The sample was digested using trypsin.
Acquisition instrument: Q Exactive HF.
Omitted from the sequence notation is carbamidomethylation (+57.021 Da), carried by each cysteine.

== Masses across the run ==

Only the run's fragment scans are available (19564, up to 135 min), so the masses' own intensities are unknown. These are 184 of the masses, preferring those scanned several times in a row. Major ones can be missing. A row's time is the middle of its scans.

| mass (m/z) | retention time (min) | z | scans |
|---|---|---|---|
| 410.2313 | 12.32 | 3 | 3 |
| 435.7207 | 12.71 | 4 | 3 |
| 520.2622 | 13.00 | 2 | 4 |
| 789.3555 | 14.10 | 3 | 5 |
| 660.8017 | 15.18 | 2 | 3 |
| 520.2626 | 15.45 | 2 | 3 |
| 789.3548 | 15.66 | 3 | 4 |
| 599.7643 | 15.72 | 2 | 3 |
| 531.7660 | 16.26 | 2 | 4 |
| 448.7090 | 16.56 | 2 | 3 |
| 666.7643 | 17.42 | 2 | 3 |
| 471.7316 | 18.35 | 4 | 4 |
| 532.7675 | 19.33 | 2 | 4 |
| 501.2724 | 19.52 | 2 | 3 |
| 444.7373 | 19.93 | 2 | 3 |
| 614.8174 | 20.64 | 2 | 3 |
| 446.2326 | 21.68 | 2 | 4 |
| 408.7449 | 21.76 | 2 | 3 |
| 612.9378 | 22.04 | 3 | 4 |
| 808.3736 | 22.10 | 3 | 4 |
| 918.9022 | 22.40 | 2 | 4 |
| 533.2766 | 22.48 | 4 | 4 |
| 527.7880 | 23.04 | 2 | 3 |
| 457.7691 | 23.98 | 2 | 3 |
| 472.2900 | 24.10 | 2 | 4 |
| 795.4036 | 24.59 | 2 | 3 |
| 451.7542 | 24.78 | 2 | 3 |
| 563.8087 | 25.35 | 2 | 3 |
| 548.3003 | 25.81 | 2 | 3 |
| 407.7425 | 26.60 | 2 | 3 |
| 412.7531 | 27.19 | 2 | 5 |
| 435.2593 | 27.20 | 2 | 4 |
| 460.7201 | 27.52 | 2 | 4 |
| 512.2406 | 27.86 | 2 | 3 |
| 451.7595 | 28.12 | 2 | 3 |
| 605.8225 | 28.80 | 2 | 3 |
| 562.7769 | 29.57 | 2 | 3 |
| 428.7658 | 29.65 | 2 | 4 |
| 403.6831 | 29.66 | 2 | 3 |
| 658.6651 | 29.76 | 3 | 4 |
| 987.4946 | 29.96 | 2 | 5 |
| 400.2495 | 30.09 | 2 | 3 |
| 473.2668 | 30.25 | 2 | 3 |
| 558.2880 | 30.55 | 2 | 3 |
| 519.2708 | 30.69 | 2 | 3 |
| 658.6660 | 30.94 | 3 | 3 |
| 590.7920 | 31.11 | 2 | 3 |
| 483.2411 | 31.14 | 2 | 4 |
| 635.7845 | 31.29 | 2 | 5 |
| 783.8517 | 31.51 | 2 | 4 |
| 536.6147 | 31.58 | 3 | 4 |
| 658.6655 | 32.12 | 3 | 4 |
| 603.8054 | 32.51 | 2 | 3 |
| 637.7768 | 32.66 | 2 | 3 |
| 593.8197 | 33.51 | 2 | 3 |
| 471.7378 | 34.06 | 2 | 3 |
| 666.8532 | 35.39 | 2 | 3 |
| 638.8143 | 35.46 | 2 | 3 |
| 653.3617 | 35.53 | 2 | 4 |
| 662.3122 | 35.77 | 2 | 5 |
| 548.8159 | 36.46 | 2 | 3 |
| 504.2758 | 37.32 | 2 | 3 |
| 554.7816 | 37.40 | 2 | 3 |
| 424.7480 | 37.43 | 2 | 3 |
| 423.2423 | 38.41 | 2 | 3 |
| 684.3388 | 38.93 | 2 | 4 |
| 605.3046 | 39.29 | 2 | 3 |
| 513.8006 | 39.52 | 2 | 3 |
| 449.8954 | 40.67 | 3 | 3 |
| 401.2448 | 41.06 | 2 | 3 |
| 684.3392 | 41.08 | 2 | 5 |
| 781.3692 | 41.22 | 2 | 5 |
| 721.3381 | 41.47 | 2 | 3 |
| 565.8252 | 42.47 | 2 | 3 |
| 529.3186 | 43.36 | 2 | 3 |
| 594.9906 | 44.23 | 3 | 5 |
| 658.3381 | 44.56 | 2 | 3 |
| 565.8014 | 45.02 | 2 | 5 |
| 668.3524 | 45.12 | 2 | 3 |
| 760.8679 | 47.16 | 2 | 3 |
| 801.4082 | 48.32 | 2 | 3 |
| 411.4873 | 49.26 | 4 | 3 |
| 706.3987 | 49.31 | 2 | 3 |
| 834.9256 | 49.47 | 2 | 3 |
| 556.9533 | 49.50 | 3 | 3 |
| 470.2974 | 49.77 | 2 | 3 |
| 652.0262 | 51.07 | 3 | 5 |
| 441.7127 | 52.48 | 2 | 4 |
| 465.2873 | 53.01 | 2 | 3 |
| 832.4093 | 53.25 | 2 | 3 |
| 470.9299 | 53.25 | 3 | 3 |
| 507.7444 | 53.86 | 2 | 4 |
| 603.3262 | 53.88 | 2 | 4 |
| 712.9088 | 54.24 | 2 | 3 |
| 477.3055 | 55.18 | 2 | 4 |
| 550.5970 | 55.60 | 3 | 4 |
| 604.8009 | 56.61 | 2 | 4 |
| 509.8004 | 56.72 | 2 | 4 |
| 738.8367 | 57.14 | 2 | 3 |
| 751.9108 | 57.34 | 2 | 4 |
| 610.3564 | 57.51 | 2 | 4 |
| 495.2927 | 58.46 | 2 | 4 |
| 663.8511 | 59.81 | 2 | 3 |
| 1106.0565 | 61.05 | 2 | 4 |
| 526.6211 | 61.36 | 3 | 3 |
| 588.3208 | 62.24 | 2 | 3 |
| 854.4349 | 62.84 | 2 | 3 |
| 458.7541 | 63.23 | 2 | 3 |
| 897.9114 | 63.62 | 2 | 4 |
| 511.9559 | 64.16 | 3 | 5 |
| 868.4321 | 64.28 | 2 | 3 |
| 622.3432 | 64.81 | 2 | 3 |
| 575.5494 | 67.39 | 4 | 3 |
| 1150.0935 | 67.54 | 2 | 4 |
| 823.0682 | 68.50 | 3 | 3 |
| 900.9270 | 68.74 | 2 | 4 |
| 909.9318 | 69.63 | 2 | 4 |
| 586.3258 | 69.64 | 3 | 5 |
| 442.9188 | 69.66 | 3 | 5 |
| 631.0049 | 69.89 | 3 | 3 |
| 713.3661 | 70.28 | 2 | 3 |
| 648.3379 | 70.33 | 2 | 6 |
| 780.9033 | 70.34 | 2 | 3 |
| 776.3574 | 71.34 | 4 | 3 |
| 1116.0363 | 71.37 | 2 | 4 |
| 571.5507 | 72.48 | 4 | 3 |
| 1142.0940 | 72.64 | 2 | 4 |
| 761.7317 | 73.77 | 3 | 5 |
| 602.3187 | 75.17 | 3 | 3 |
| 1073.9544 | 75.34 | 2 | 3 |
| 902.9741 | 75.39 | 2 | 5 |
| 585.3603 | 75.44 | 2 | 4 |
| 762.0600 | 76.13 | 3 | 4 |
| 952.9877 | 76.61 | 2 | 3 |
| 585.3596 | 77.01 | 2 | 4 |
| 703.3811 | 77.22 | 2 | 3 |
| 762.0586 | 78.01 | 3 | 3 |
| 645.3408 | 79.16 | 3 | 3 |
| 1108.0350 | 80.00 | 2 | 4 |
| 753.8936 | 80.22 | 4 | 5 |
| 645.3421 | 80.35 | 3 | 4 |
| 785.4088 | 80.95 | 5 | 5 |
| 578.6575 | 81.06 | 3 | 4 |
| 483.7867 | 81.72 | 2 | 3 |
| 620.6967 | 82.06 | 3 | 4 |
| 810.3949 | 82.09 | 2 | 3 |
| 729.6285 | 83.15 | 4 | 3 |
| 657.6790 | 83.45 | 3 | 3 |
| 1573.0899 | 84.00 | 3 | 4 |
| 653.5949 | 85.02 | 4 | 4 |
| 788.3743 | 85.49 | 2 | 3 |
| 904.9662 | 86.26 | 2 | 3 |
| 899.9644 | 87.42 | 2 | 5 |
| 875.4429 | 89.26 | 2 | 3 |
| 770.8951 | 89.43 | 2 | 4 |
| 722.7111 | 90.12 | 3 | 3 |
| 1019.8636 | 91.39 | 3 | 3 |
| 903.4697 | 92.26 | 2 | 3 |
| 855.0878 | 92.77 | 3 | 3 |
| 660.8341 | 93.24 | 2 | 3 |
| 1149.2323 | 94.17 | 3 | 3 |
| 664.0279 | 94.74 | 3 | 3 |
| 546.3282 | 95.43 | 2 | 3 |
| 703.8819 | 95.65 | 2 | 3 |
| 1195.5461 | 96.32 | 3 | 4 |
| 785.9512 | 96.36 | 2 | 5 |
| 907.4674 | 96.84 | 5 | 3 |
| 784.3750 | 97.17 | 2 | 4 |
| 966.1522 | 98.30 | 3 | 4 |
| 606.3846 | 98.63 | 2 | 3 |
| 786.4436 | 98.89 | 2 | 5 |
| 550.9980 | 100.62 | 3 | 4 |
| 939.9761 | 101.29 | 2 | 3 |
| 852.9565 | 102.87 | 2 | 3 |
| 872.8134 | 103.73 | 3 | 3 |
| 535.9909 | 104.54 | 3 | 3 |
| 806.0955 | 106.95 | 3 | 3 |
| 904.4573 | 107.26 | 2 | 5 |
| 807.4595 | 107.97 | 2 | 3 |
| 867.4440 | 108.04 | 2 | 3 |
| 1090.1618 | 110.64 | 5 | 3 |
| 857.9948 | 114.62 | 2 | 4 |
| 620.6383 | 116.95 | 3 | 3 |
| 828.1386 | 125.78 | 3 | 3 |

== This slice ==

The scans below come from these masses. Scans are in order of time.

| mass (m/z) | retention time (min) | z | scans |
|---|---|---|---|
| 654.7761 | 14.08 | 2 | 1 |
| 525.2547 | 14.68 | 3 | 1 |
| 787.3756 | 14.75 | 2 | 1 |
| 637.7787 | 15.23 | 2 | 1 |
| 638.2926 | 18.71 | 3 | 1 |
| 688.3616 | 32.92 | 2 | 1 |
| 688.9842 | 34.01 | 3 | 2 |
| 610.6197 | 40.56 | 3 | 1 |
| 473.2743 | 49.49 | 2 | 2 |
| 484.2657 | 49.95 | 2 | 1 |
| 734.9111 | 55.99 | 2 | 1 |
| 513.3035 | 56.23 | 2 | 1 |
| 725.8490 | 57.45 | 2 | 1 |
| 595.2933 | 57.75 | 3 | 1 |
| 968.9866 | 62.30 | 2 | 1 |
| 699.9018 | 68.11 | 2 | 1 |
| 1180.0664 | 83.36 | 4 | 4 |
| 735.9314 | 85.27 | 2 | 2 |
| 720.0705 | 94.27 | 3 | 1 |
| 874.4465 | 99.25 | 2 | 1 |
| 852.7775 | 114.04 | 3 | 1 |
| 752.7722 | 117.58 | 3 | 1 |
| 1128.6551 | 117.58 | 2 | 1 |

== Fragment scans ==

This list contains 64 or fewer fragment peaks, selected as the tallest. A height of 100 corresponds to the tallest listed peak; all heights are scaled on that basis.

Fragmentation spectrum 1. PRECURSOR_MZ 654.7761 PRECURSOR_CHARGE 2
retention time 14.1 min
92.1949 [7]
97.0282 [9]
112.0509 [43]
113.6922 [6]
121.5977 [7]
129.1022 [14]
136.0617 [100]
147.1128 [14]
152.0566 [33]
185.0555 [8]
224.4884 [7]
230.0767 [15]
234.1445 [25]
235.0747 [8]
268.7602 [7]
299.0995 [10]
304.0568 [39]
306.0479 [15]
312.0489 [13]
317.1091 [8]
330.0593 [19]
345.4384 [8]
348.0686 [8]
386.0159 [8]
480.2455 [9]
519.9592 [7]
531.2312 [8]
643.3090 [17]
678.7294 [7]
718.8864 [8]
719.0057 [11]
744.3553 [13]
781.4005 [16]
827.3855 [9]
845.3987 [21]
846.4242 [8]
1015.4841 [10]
Ions assigned:
129.1022  y(1)-H2O
147.1128  y(1)
230.0767  b(2)
234.1445  y(2)
299.0995  b(3)-H2O
317.1091  b(3)
480.2455  y(4)
531.2312  y(9)-H2O(2+)
643.3090  y(5)
744.3553  y(6)
827.3855  y(7)-H2O
845.3987  y(7)
Candidates, best first: {"DNSM[Oxidation]TTYM[Oxidation]VSK": "99%"}

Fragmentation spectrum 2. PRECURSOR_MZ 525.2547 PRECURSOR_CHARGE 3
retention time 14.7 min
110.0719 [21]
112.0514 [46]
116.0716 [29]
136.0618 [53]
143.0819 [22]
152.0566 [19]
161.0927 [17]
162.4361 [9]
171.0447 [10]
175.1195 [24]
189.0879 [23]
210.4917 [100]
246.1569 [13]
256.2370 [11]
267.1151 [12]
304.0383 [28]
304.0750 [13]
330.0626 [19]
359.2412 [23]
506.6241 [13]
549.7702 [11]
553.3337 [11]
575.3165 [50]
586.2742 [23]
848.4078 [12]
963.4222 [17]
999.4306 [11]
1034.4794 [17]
Ions assigned:
110.0719  Imm-H
161.0927  a(2)
175.1195  y(1)
189.0879  b(2)
246.1569  y(2)
359.2412  y(3)
575.3165  y(5)
586.2742  y(11)(2+)
848.4078  y(8)
999.4306  b(10)
1034.4794  y(10)
Candidates, best first: {"STITHADGSESEIAR": "99%"}

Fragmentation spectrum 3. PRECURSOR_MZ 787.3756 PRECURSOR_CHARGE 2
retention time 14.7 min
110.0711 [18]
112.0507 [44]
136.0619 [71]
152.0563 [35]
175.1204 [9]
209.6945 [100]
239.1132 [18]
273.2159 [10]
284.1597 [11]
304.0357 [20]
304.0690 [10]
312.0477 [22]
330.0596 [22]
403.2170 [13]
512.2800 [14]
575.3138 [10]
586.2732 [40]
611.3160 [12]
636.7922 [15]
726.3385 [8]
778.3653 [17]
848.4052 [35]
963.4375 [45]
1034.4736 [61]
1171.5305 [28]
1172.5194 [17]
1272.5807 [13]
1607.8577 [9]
The same neutral mass as scan 2, in a different charge state and at about the same time. The peaks in common include scan 2's y(1), y(5), y(8), y(10) and y(11)(2+).
Ions assigned:
110.0711  Imm-H
175.1204  y(1)
239.1132  internal TH
284.1597  b(3)-H2O
403.2170  b(4)
575.3138  y(5)
586.2732  y(11)(2+)
611.3160  b(6)
636.7922  y(12)(2+)
726.3385  b(7)
778.3653  p-H2O(2+)
848.4052  y(8)
963.4375  y(9)
1034.4736  y(10)
1171.5305  y(11)
1272.5807  y(12)
Candidates, best first: {"STITHADGSESEIAR": "99%"}

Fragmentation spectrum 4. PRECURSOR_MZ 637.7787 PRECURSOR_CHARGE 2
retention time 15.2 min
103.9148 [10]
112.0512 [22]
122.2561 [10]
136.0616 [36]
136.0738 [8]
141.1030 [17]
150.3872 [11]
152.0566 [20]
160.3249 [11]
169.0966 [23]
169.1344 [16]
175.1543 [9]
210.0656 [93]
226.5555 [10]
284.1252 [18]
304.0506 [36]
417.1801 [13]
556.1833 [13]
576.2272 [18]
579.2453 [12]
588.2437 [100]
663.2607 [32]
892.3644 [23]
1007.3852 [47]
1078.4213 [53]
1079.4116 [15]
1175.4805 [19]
Ions assigned:
284.1252  b(3)
892.3644  y(8)
Candidates, best first: {"EPGVGSEEGEER": "60%"}

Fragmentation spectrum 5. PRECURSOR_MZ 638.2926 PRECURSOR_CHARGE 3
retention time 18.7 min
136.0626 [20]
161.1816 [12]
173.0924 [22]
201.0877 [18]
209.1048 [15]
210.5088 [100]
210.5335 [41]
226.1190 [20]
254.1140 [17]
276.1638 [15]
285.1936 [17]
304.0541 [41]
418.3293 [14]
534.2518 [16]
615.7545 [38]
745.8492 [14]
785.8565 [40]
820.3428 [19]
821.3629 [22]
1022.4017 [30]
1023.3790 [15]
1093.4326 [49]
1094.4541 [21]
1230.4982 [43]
Ions assigned:
173.0924  a(2)
201.0877  b(2)
209.1048  internal HA
254.1140  b(3)-H2O
276.1638  y(2)
534.2518  y(4)
615.7545  y(11)(2+)
785.8565  y(15)(2+)
820.3428  y(7)
821.3629  y(16)(2+)
1022.4017  y(9)
1093.4326  y(10)
1230.4982  y(11)
Candidates, best first: {"EAAAGAIVHASDNGDEETR": "99%"}

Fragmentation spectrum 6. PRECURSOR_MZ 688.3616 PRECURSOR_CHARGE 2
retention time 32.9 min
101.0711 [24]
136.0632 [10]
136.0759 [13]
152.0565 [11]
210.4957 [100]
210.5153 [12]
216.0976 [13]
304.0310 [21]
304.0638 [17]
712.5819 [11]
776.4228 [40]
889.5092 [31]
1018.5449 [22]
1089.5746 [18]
Ions assigned:
101.0711  Imm-Q
776.4228  y(7)
889.5092  y(8)
1018.5449  y(9)
1089.5746  y(10)
Candidates, best first: {"ASQAEISSLQSVR": "90%"}

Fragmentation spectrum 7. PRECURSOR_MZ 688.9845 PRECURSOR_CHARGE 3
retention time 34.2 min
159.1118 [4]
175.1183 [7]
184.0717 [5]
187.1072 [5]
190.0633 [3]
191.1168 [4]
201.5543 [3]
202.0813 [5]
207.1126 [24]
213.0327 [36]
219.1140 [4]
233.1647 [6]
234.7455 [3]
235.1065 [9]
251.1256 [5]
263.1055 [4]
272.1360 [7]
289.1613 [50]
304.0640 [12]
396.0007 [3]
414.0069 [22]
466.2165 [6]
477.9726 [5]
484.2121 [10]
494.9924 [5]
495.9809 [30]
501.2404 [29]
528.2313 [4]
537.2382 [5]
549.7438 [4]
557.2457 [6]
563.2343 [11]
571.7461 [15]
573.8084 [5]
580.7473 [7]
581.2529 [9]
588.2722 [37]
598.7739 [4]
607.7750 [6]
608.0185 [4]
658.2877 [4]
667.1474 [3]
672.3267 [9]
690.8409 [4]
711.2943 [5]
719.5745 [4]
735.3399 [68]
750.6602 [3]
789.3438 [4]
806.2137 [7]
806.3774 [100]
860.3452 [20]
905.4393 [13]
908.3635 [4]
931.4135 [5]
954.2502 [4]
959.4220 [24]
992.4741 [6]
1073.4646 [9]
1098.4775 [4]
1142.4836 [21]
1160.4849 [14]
Ions assigned:
159.1118  internal SV-CO
175.1183  y(1)
184.0717  internal NS-H2O
187.1072  internal SV
191.1168  internal AF-CO
202.0813  internal NS
207.1126  a(2)
219.1140  internal AF
235.1065  b(2)
251.1256  y(4)(2+)
272.1360  y(2)-NH3
289.1613  y(2)
484.2121  y(4)-NH3
501.2404  y(4)
528.2313  b(10)-H2O(2+)
537.2382  b(10)(2+)
557.2457  b(5)
571.7461  b(11)-H2O(2+)
580.7473  b(11)(2+)
581.2529  b(11)(2+) isotope
588.2722  y(5)
658.2877  b(6)
735.3399  y(6)
789.3438  y(7)-NH3
806.3774  y(7)
860.3452  b(8)
905.4393  y(8)
959.4220  b(9)
992.4741  y(9)
1073.4646  b(10)
1142.4836  b(11)-H2O
1160.4849  b(11)
Candidates, best first: {"SFQGHTSDVNSVAFSPDNR": "99%"}

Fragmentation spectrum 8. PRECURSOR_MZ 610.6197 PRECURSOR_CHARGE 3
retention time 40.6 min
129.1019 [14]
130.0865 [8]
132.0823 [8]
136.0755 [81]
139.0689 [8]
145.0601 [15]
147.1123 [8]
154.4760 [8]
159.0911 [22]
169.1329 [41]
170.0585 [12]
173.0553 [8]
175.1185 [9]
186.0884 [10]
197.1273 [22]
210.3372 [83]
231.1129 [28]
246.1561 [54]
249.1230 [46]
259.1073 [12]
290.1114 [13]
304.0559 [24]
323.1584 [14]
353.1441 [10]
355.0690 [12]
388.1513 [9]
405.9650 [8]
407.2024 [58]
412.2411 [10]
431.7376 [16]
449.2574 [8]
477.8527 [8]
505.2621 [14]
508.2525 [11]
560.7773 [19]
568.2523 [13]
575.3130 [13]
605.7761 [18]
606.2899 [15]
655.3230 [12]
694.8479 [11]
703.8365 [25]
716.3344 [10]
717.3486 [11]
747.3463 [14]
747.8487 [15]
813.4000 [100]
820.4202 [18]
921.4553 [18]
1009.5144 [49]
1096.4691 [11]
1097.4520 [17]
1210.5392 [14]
Ions assigned:
175.1185  y(1)
246.1561  y(2)
249.1230  a(2)
259.1073  b(2)-H2O
323.1584  y(5)(2+)
388.1513  b(3)-H2O
407.2024  y(7)(2+)
505.2621  y(9)(2+)
508.2525  y(4)
560.7773  y(10)-H2O(2+)
568.2523  internal PAHFD
703.8365  y(13)-H2O(2+)
813.4000  y(7)
1009.5144  y(9)
Candidates, best first: {"EFENATEPVPAHFDAR": "90%"}

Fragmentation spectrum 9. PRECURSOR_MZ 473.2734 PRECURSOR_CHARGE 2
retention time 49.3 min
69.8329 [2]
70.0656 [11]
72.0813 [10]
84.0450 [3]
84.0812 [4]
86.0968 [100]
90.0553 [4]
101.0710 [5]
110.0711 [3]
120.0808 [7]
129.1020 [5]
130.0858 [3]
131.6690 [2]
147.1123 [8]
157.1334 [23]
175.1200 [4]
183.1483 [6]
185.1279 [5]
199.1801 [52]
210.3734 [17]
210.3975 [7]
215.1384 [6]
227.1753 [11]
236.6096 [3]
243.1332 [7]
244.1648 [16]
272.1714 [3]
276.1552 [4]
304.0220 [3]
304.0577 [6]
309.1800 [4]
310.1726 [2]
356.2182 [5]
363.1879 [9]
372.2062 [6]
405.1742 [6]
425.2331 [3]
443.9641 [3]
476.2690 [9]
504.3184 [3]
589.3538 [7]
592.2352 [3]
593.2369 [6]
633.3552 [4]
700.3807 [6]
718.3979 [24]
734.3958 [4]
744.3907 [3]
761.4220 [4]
Ions assigned:
70.0656  Imm-P
84.0450  Imm-E-H2O
84.0812  Imm-K-NH3
86.0968  Imm-L/I
101.0710  Imm-Q
120.0808  Imm-F
129.1020  y(1)-H2O
130.0858  y(1)-NH3
147.1123  y(1)
157.1334  a(2)
185.1279  b(2)
244.1648  y(2)
372.2062  y(6)-H2O(2+)
405.1742  internal QEF
504.3184  y(4)
633.3552  y(5)
744.3907  y(6)-NH3
761.4220  y(6)
Candidates, best first: {"ALQEFLPK": "80%"}

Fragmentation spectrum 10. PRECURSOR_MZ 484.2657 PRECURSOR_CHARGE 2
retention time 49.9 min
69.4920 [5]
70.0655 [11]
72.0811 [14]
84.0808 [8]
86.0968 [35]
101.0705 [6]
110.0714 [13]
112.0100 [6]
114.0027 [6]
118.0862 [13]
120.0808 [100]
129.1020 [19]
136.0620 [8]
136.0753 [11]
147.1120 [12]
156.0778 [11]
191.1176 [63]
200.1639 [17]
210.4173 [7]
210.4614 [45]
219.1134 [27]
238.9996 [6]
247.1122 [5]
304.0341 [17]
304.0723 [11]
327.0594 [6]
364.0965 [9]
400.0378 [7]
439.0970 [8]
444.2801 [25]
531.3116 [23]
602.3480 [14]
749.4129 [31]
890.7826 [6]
Ions assigned:
70.0655  Imm-P
84.0808  Imm-K-NH3
86.0968  Imm-L/I
120.0808  Imm-F
129.1020  y(1)-H2O
147.1120  y(1)
191.1176  a(2)
219.1134  b(2)
444.2801  y(4)
531.3116  y(5)
602.3480  y(6)
749.4129  y(7)
Candidates, best first: {"AFFASPSLK": "99%"}

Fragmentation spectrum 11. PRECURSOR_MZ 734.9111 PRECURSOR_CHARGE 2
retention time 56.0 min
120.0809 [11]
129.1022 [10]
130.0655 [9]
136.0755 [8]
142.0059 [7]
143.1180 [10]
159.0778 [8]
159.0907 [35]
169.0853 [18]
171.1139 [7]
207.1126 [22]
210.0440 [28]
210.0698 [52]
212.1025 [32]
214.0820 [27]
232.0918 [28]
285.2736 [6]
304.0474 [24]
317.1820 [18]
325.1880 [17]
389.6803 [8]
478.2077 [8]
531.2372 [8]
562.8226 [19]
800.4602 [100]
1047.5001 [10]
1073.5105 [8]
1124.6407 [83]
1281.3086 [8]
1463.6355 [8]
Ions assigned:
143.1180  internal GL-CO
171.1139  internal GL
212.1025  internal PN
214.0820  b(3)-H2O
232.0918  b(3)
325.1880  internal LPN
562.8226  y(10)(2+)
800.4602  y(7)
1124.6407  y(10)
Candidates, best first: {"SSGLPNIPVQTISR": "60%"}

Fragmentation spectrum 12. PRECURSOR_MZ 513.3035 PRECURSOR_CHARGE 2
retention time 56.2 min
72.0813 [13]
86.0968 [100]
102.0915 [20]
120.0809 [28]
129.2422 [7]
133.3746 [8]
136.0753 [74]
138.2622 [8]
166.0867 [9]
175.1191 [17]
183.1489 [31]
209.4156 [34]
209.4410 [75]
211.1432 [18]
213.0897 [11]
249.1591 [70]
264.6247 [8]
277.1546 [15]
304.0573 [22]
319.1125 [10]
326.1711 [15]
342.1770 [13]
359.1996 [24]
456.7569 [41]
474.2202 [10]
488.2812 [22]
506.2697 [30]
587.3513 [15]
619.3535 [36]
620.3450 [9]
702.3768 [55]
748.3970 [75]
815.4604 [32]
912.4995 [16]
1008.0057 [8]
Ions assigned:
72.0813  Imm-V
86.0968  Imm-L/I
175.1191  y(1)
183.1489  a(2)
211.1432  b(2)
326.1711  internal PLD
456.7569  y(8)(2+)
488.2812  y(4)
587.3513  y(5)
702.3768  y(6)
815.4604  y(7)
912.4995  y(8)
Candidates, best first: {"LPLDVALER": "99%"}

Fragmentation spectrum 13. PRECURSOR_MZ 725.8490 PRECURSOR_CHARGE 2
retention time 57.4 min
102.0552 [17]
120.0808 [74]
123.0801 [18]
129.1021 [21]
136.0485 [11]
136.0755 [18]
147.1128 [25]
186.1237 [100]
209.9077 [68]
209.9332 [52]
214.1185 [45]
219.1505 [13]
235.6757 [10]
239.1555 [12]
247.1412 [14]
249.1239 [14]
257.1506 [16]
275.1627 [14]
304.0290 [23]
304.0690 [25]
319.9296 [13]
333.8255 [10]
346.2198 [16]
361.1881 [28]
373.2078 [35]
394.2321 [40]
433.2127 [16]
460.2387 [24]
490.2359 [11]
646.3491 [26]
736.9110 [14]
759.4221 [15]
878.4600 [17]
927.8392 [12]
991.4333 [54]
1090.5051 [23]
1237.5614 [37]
Ions assigned:
102.0552  Imm-E
120.0808  Imm-F
129.1021  y(1)-H2O
147.1128  y(1)
186.1237  a(2)
214.1185  b(2)
361.1881  b(3)
373.2078  y(3)
460.2387  y(4)
1090.5051  y(9)
1237.5614  y(10)
Candidates, best first: {"NVFVSWEESPEK": "90%"}

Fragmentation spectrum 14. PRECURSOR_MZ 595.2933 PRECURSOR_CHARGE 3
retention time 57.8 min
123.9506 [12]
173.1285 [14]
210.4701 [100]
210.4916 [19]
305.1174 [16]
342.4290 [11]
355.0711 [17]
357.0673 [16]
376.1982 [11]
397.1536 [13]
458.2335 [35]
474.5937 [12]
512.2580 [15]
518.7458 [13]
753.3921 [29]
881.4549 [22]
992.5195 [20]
Ions assigned:
512.2580  y(4)
753.3921  y(7)
881.4549  y(8)
Candidates, best first: {"EAMTVEELQAAVHEAR": "60%"}

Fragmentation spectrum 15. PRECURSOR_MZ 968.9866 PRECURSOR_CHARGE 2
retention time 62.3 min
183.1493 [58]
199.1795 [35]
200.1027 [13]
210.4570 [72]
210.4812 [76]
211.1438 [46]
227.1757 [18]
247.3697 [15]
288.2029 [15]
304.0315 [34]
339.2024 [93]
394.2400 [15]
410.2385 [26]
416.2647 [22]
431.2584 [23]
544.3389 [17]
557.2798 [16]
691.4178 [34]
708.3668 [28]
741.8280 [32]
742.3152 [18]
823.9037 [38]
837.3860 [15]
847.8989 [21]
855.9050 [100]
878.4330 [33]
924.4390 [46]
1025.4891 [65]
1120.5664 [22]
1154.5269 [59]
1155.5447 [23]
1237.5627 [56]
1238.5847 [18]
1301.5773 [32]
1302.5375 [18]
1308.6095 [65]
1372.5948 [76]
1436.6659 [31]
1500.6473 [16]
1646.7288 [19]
Ions assigned:
199.1795  a(2)
227.1757  b(2)
288.2029  y(2)
339.2024  internal PLQ
410.2385  internal PLQA
416.2647  y(3)
708.3668  y(5)
741.8280  y(12)-H2O(2+)
742.3152  y(12)-NH3(2+)
823.9037  y(14)-CH4SO(2+)
855.9050  y(14)(2+)
924.4390  y(7)
1025.4891  y(8)
1154.5269  y(9)
1237.5627  y(10)-CH4SO
1301.5773  y(10)
1308.6095  y(11)-CH4SO
1372.5948  y(11)
1436.6659  y(12)-CH4SO
1500.6473  y(12)
Candidates, best first: {"LLPLQAM[Oxidation]ETSEYEQLR": "99%"}

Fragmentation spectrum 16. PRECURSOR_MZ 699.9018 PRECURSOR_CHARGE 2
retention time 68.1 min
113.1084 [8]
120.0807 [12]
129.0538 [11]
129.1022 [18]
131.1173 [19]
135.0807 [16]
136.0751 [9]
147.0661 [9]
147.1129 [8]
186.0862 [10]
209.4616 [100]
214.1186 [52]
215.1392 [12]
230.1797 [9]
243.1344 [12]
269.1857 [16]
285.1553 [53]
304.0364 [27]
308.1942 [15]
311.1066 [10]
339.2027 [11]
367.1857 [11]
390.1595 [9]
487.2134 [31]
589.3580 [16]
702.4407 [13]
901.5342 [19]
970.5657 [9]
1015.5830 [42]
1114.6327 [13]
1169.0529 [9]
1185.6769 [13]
Ions assigned:
129.1022  y(1)-H2O
147.1129  y(1)
214.1186  b(2)
285.1553  b(3)
589.3580  y(5)
702.4407  y(6)
901.5342  y(8)
1015.5830  y(9)
1185.6769  y(11)
Candidates, best first: {"VNAVNAQISELLK": "99%"}

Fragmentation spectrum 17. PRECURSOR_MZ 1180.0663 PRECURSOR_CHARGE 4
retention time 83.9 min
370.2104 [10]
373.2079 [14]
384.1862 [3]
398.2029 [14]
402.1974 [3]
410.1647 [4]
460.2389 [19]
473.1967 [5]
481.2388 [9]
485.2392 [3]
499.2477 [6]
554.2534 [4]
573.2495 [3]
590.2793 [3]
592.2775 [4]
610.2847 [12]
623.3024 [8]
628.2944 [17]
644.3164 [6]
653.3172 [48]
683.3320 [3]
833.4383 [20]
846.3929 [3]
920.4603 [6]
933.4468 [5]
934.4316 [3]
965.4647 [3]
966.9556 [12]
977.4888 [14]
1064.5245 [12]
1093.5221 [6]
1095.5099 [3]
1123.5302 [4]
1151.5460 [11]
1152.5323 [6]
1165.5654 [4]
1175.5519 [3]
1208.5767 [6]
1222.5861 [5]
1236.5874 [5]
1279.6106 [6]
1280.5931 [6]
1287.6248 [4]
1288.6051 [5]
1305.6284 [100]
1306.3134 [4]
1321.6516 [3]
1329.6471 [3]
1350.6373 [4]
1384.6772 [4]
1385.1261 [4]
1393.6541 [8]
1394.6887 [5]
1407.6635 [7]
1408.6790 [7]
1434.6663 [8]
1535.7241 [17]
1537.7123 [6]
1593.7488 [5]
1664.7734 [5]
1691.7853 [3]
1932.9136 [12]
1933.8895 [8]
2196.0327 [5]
Ions assigned: none
Candidates, best first: no reliable match

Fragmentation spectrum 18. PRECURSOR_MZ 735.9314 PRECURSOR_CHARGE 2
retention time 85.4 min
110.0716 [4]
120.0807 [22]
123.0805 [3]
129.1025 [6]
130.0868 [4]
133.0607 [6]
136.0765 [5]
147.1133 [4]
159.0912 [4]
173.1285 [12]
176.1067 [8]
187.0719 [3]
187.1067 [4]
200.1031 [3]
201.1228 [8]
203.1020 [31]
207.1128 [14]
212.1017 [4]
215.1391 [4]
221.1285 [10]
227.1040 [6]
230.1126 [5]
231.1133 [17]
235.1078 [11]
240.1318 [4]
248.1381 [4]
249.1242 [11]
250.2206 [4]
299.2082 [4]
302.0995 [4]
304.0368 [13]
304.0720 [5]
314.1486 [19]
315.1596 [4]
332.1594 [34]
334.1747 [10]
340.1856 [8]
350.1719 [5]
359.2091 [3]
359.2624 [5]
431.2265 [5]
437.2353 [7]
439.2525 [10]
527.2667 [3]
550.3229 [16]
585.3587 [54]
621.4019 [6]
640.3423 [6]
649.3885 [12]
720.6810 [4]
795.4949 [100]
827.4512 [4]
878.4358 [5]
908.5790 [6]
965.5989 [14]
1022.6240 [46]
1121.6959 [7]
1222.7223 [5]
Ions assigned:
120.0807  Imm-F
129.1025  y(1)-H2O
130.0868  y(1)-NH3
147.1133  y(1)
173.1285  internal TV-CO
201.1228  internal TV
203.1020  internal TT
221.1285  a(2)
227.1040  internal PE
231.1133  b(2)-H2O
249.1242  b(2)
332.1594  b(3)-H2O
340.1856  internal LPE
350.1719  b(3)
359.2624  y(3)
431.2265  b(4)-H2O
437.2353  internal PLPE
439.2525  internal PELV
550.3229  internal PLPEL
585.3587  y(5)
649.3885  internal PLPELV
795.4949  y(7)
908.5790  y(8)
965.5989  y(9)
1022.6240  y(10)
1121.6959  y(11)
1222.7223  y(12)
Candidates, best first: {"FTTVGGIPLPELVK": "99%"}

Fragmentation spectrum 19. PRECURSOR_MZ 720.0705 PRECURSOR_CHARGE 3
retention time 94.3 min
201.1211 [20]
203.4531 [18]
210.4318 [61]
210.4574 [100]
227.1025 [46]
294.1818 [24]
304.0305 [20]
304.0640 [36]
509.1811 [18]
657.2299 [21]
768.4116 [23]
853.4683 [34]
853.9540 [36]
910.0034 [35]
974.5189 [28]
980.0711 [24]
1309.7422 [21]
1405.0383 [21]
Ions assigned:
294.1818  y(2)
768.4116  y(13)(2+)
853.4683  y(15)(2+)
910.0034  y(16)(2+)
974.5189  y(17)(2+)
Candidates, best first: {"LPELGILLQDRPDGTFVFK": "90%"}

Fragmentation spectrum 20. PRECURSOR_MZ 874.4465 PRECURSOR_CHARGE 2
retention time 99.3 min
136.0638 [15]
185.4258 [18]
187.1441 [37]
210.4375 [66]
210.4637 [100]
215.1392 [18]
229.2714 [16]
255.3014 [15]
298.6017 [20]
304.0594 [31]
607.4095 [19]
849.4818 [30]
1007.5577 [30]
Ions assigned:
187.1441  a(2)
215.1392  b(2)
849.4818  y(8)
1007.5577  y(10)
Candidates, best first: {"TIYDTFSAFGNIISAK": "60%"}

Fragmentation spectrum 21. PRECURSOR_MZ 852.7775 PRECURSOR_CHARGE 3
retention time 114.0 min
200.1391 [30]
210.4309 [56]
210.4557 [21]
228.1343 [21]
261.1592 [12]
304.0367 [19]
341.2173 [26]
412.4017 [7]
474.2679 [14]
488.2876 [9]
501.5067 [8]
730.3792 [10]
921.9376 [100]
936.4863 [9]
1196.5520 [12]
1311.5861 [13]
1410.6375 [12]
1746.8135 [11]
Ions assigned:
200.1391  a(2)
228.1343  b(2)
261.1592  internal LF
341.2173  b(3)
474.2679  y(4)
488.2876  b(4)
921.9376  y(16)(2+)
936.4863  y(8)
1196.5520  y(10)
1311.5861  y(11)
1410.6375  y(12)
Candidates, best first: {"NLLFLLPPTHVDMETFVDEIGR": "90%"}

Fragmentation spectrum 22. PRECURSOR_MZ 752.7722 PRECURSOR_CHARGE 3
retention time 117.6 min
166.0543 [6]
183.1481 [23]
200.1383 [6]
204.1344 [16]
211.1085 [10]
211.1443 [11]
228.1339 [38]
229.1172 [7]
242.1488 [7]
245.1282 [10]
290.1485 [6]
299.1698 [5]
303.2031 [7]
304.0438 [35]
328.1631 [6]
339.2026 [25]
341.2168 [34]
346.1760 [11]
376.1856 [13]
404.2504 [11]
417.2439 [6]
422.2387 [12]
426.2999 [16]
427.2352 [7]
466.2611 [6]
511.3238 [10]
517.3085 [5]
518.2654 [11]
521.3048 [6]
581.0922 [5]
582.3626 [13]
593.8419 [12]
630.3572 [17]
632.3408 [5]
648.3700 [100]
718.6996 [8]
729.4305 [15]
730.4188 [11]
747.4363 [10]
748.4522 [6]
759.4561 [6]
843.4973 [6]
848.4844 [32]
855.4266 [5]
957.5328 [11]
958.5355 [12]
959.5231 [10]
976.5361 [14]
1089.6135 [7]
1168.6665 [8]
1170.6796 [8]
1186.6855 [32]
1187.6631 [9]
Ions assigned:
183.1481  internal LP-CO
200.1383  a(2)
204.1344  y(2)
211.1085  b(2)-NH3
211.1443  internal LP
228.1339  b(2)
229.1172  internal LD
242.1488  internal QL
245.1282  internal PF
290.1485  internal AAF
303.2031  y(3)
328.1631  internal PFT-H2O
339.2026  internal PLQ
341.2168  b(3)
346.1760  internal PFT
376.1856  internal FLD
404.2504  y(4)
511.3238  b(5)
582.3626  b(6)
593.8419  y(11)(2+)
630.3572  y(6)-H2O
648.3700  y(6)
729.4305  b(7)
730.4188  y(7)-NH3
747.4363  y(7)
848.4844  y(8)
957.5328  b(9)
958.5355  y(18)(2+)
959.5231  y(9)-NH3
976.5361  y(9)
1089.6135  y(10)
1168.6665  y(11)-H2O
1186.6855  y(11)
Candidates, best first: {"VQLVAAFLDLPLQTVPFTVGK": "99%"}

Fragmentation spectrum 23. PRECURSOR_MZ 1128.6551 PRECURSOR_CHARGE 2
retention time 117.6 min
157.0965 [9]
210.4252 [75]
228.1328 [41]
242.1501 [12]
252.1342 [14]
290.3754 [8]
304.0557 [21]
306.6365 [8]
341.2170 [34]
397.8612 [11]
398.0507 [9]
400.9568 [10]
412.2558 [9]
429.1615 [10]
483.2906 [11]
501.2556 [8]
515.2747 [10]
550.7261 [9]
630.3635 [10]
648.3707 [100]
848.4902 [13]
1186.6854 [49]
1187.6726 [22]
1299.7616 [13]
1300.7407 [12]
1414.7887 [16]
The same neutral mass as scan 22, at another charge and at about the same time. Shared peaks include that scan's b(2), b(3), y(6), y(8) and y(11).
Ions assigned:
157.0965  internal VG
228.1328  b(2)
242.1501  internal QL
341.2170  b(3)
412.2558  internal QLVA
630.3635  y(6)-H2O
648.3707  y(6)
848.4902  y(8)
1186.6854  y(11)
1299.7616  y(12)
1414.7887  y(13)
Candidates, best first: {"VQLVAAFLDLPLQTVPFTVGK": "90%"}

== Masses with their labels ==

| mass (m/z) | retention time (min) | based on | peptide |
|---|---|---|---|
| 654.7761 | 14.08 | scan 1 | DNSM[Oxidation]TTYM[Oxidation]VSK |
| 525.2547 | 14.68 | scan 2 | STITHADGSESEIAR |
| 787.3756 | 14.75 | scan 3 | STITHADGSESEIAR |
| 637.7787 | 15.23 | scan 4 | EPGVGSEEGEER (uncertain) |
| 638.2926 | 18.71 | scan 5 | EAAAGAIVHASDNGDEETR |
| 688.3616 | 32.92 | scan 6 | ASQAEISSLQSVR |
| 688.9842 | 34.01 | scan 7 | SFQGHTSDVNSVAFSPDNR |
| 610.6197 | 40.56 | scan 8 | EFENATEPVPAHFDAR |
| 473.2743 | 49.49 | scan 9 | ALQEFLPK (uncertain) |
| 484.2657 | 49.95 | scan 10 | AFFASPSLK |
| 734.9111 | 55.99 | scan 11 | SSGLPNIPVQTISR (uncertain) |
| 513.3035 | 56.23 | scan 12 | LPLDVALER |
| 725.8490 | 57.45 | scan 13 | NVFVSWEESPEK |
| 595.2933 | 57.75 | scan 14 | EAMTVEELQAAVHEAR (uncertain) |
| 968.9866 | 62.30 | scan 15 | LLPLQAM[Oxidation]ETSEYEQLR |
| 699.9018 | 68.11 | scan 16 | VNAVNAQISELLK |
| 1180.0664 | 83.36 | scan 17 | unknown |
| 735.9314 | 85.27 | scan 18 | FTTVGGIPLPELVK |
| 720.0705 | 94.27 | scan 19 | LPELGILLQDRPDGTFVFK |
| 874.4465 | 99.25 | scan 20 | TIYDTFSAFGNIISAK (uncertain) |
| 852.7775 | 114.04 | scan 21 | NLLFLLPPTHVDMETFVDEIGR |
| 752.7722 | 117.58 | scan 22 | VQLVAAFLDLPLQTVPFTVGK |
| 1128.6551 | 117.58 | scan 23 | VQLVAAFLDLPLQTVPFTVGK |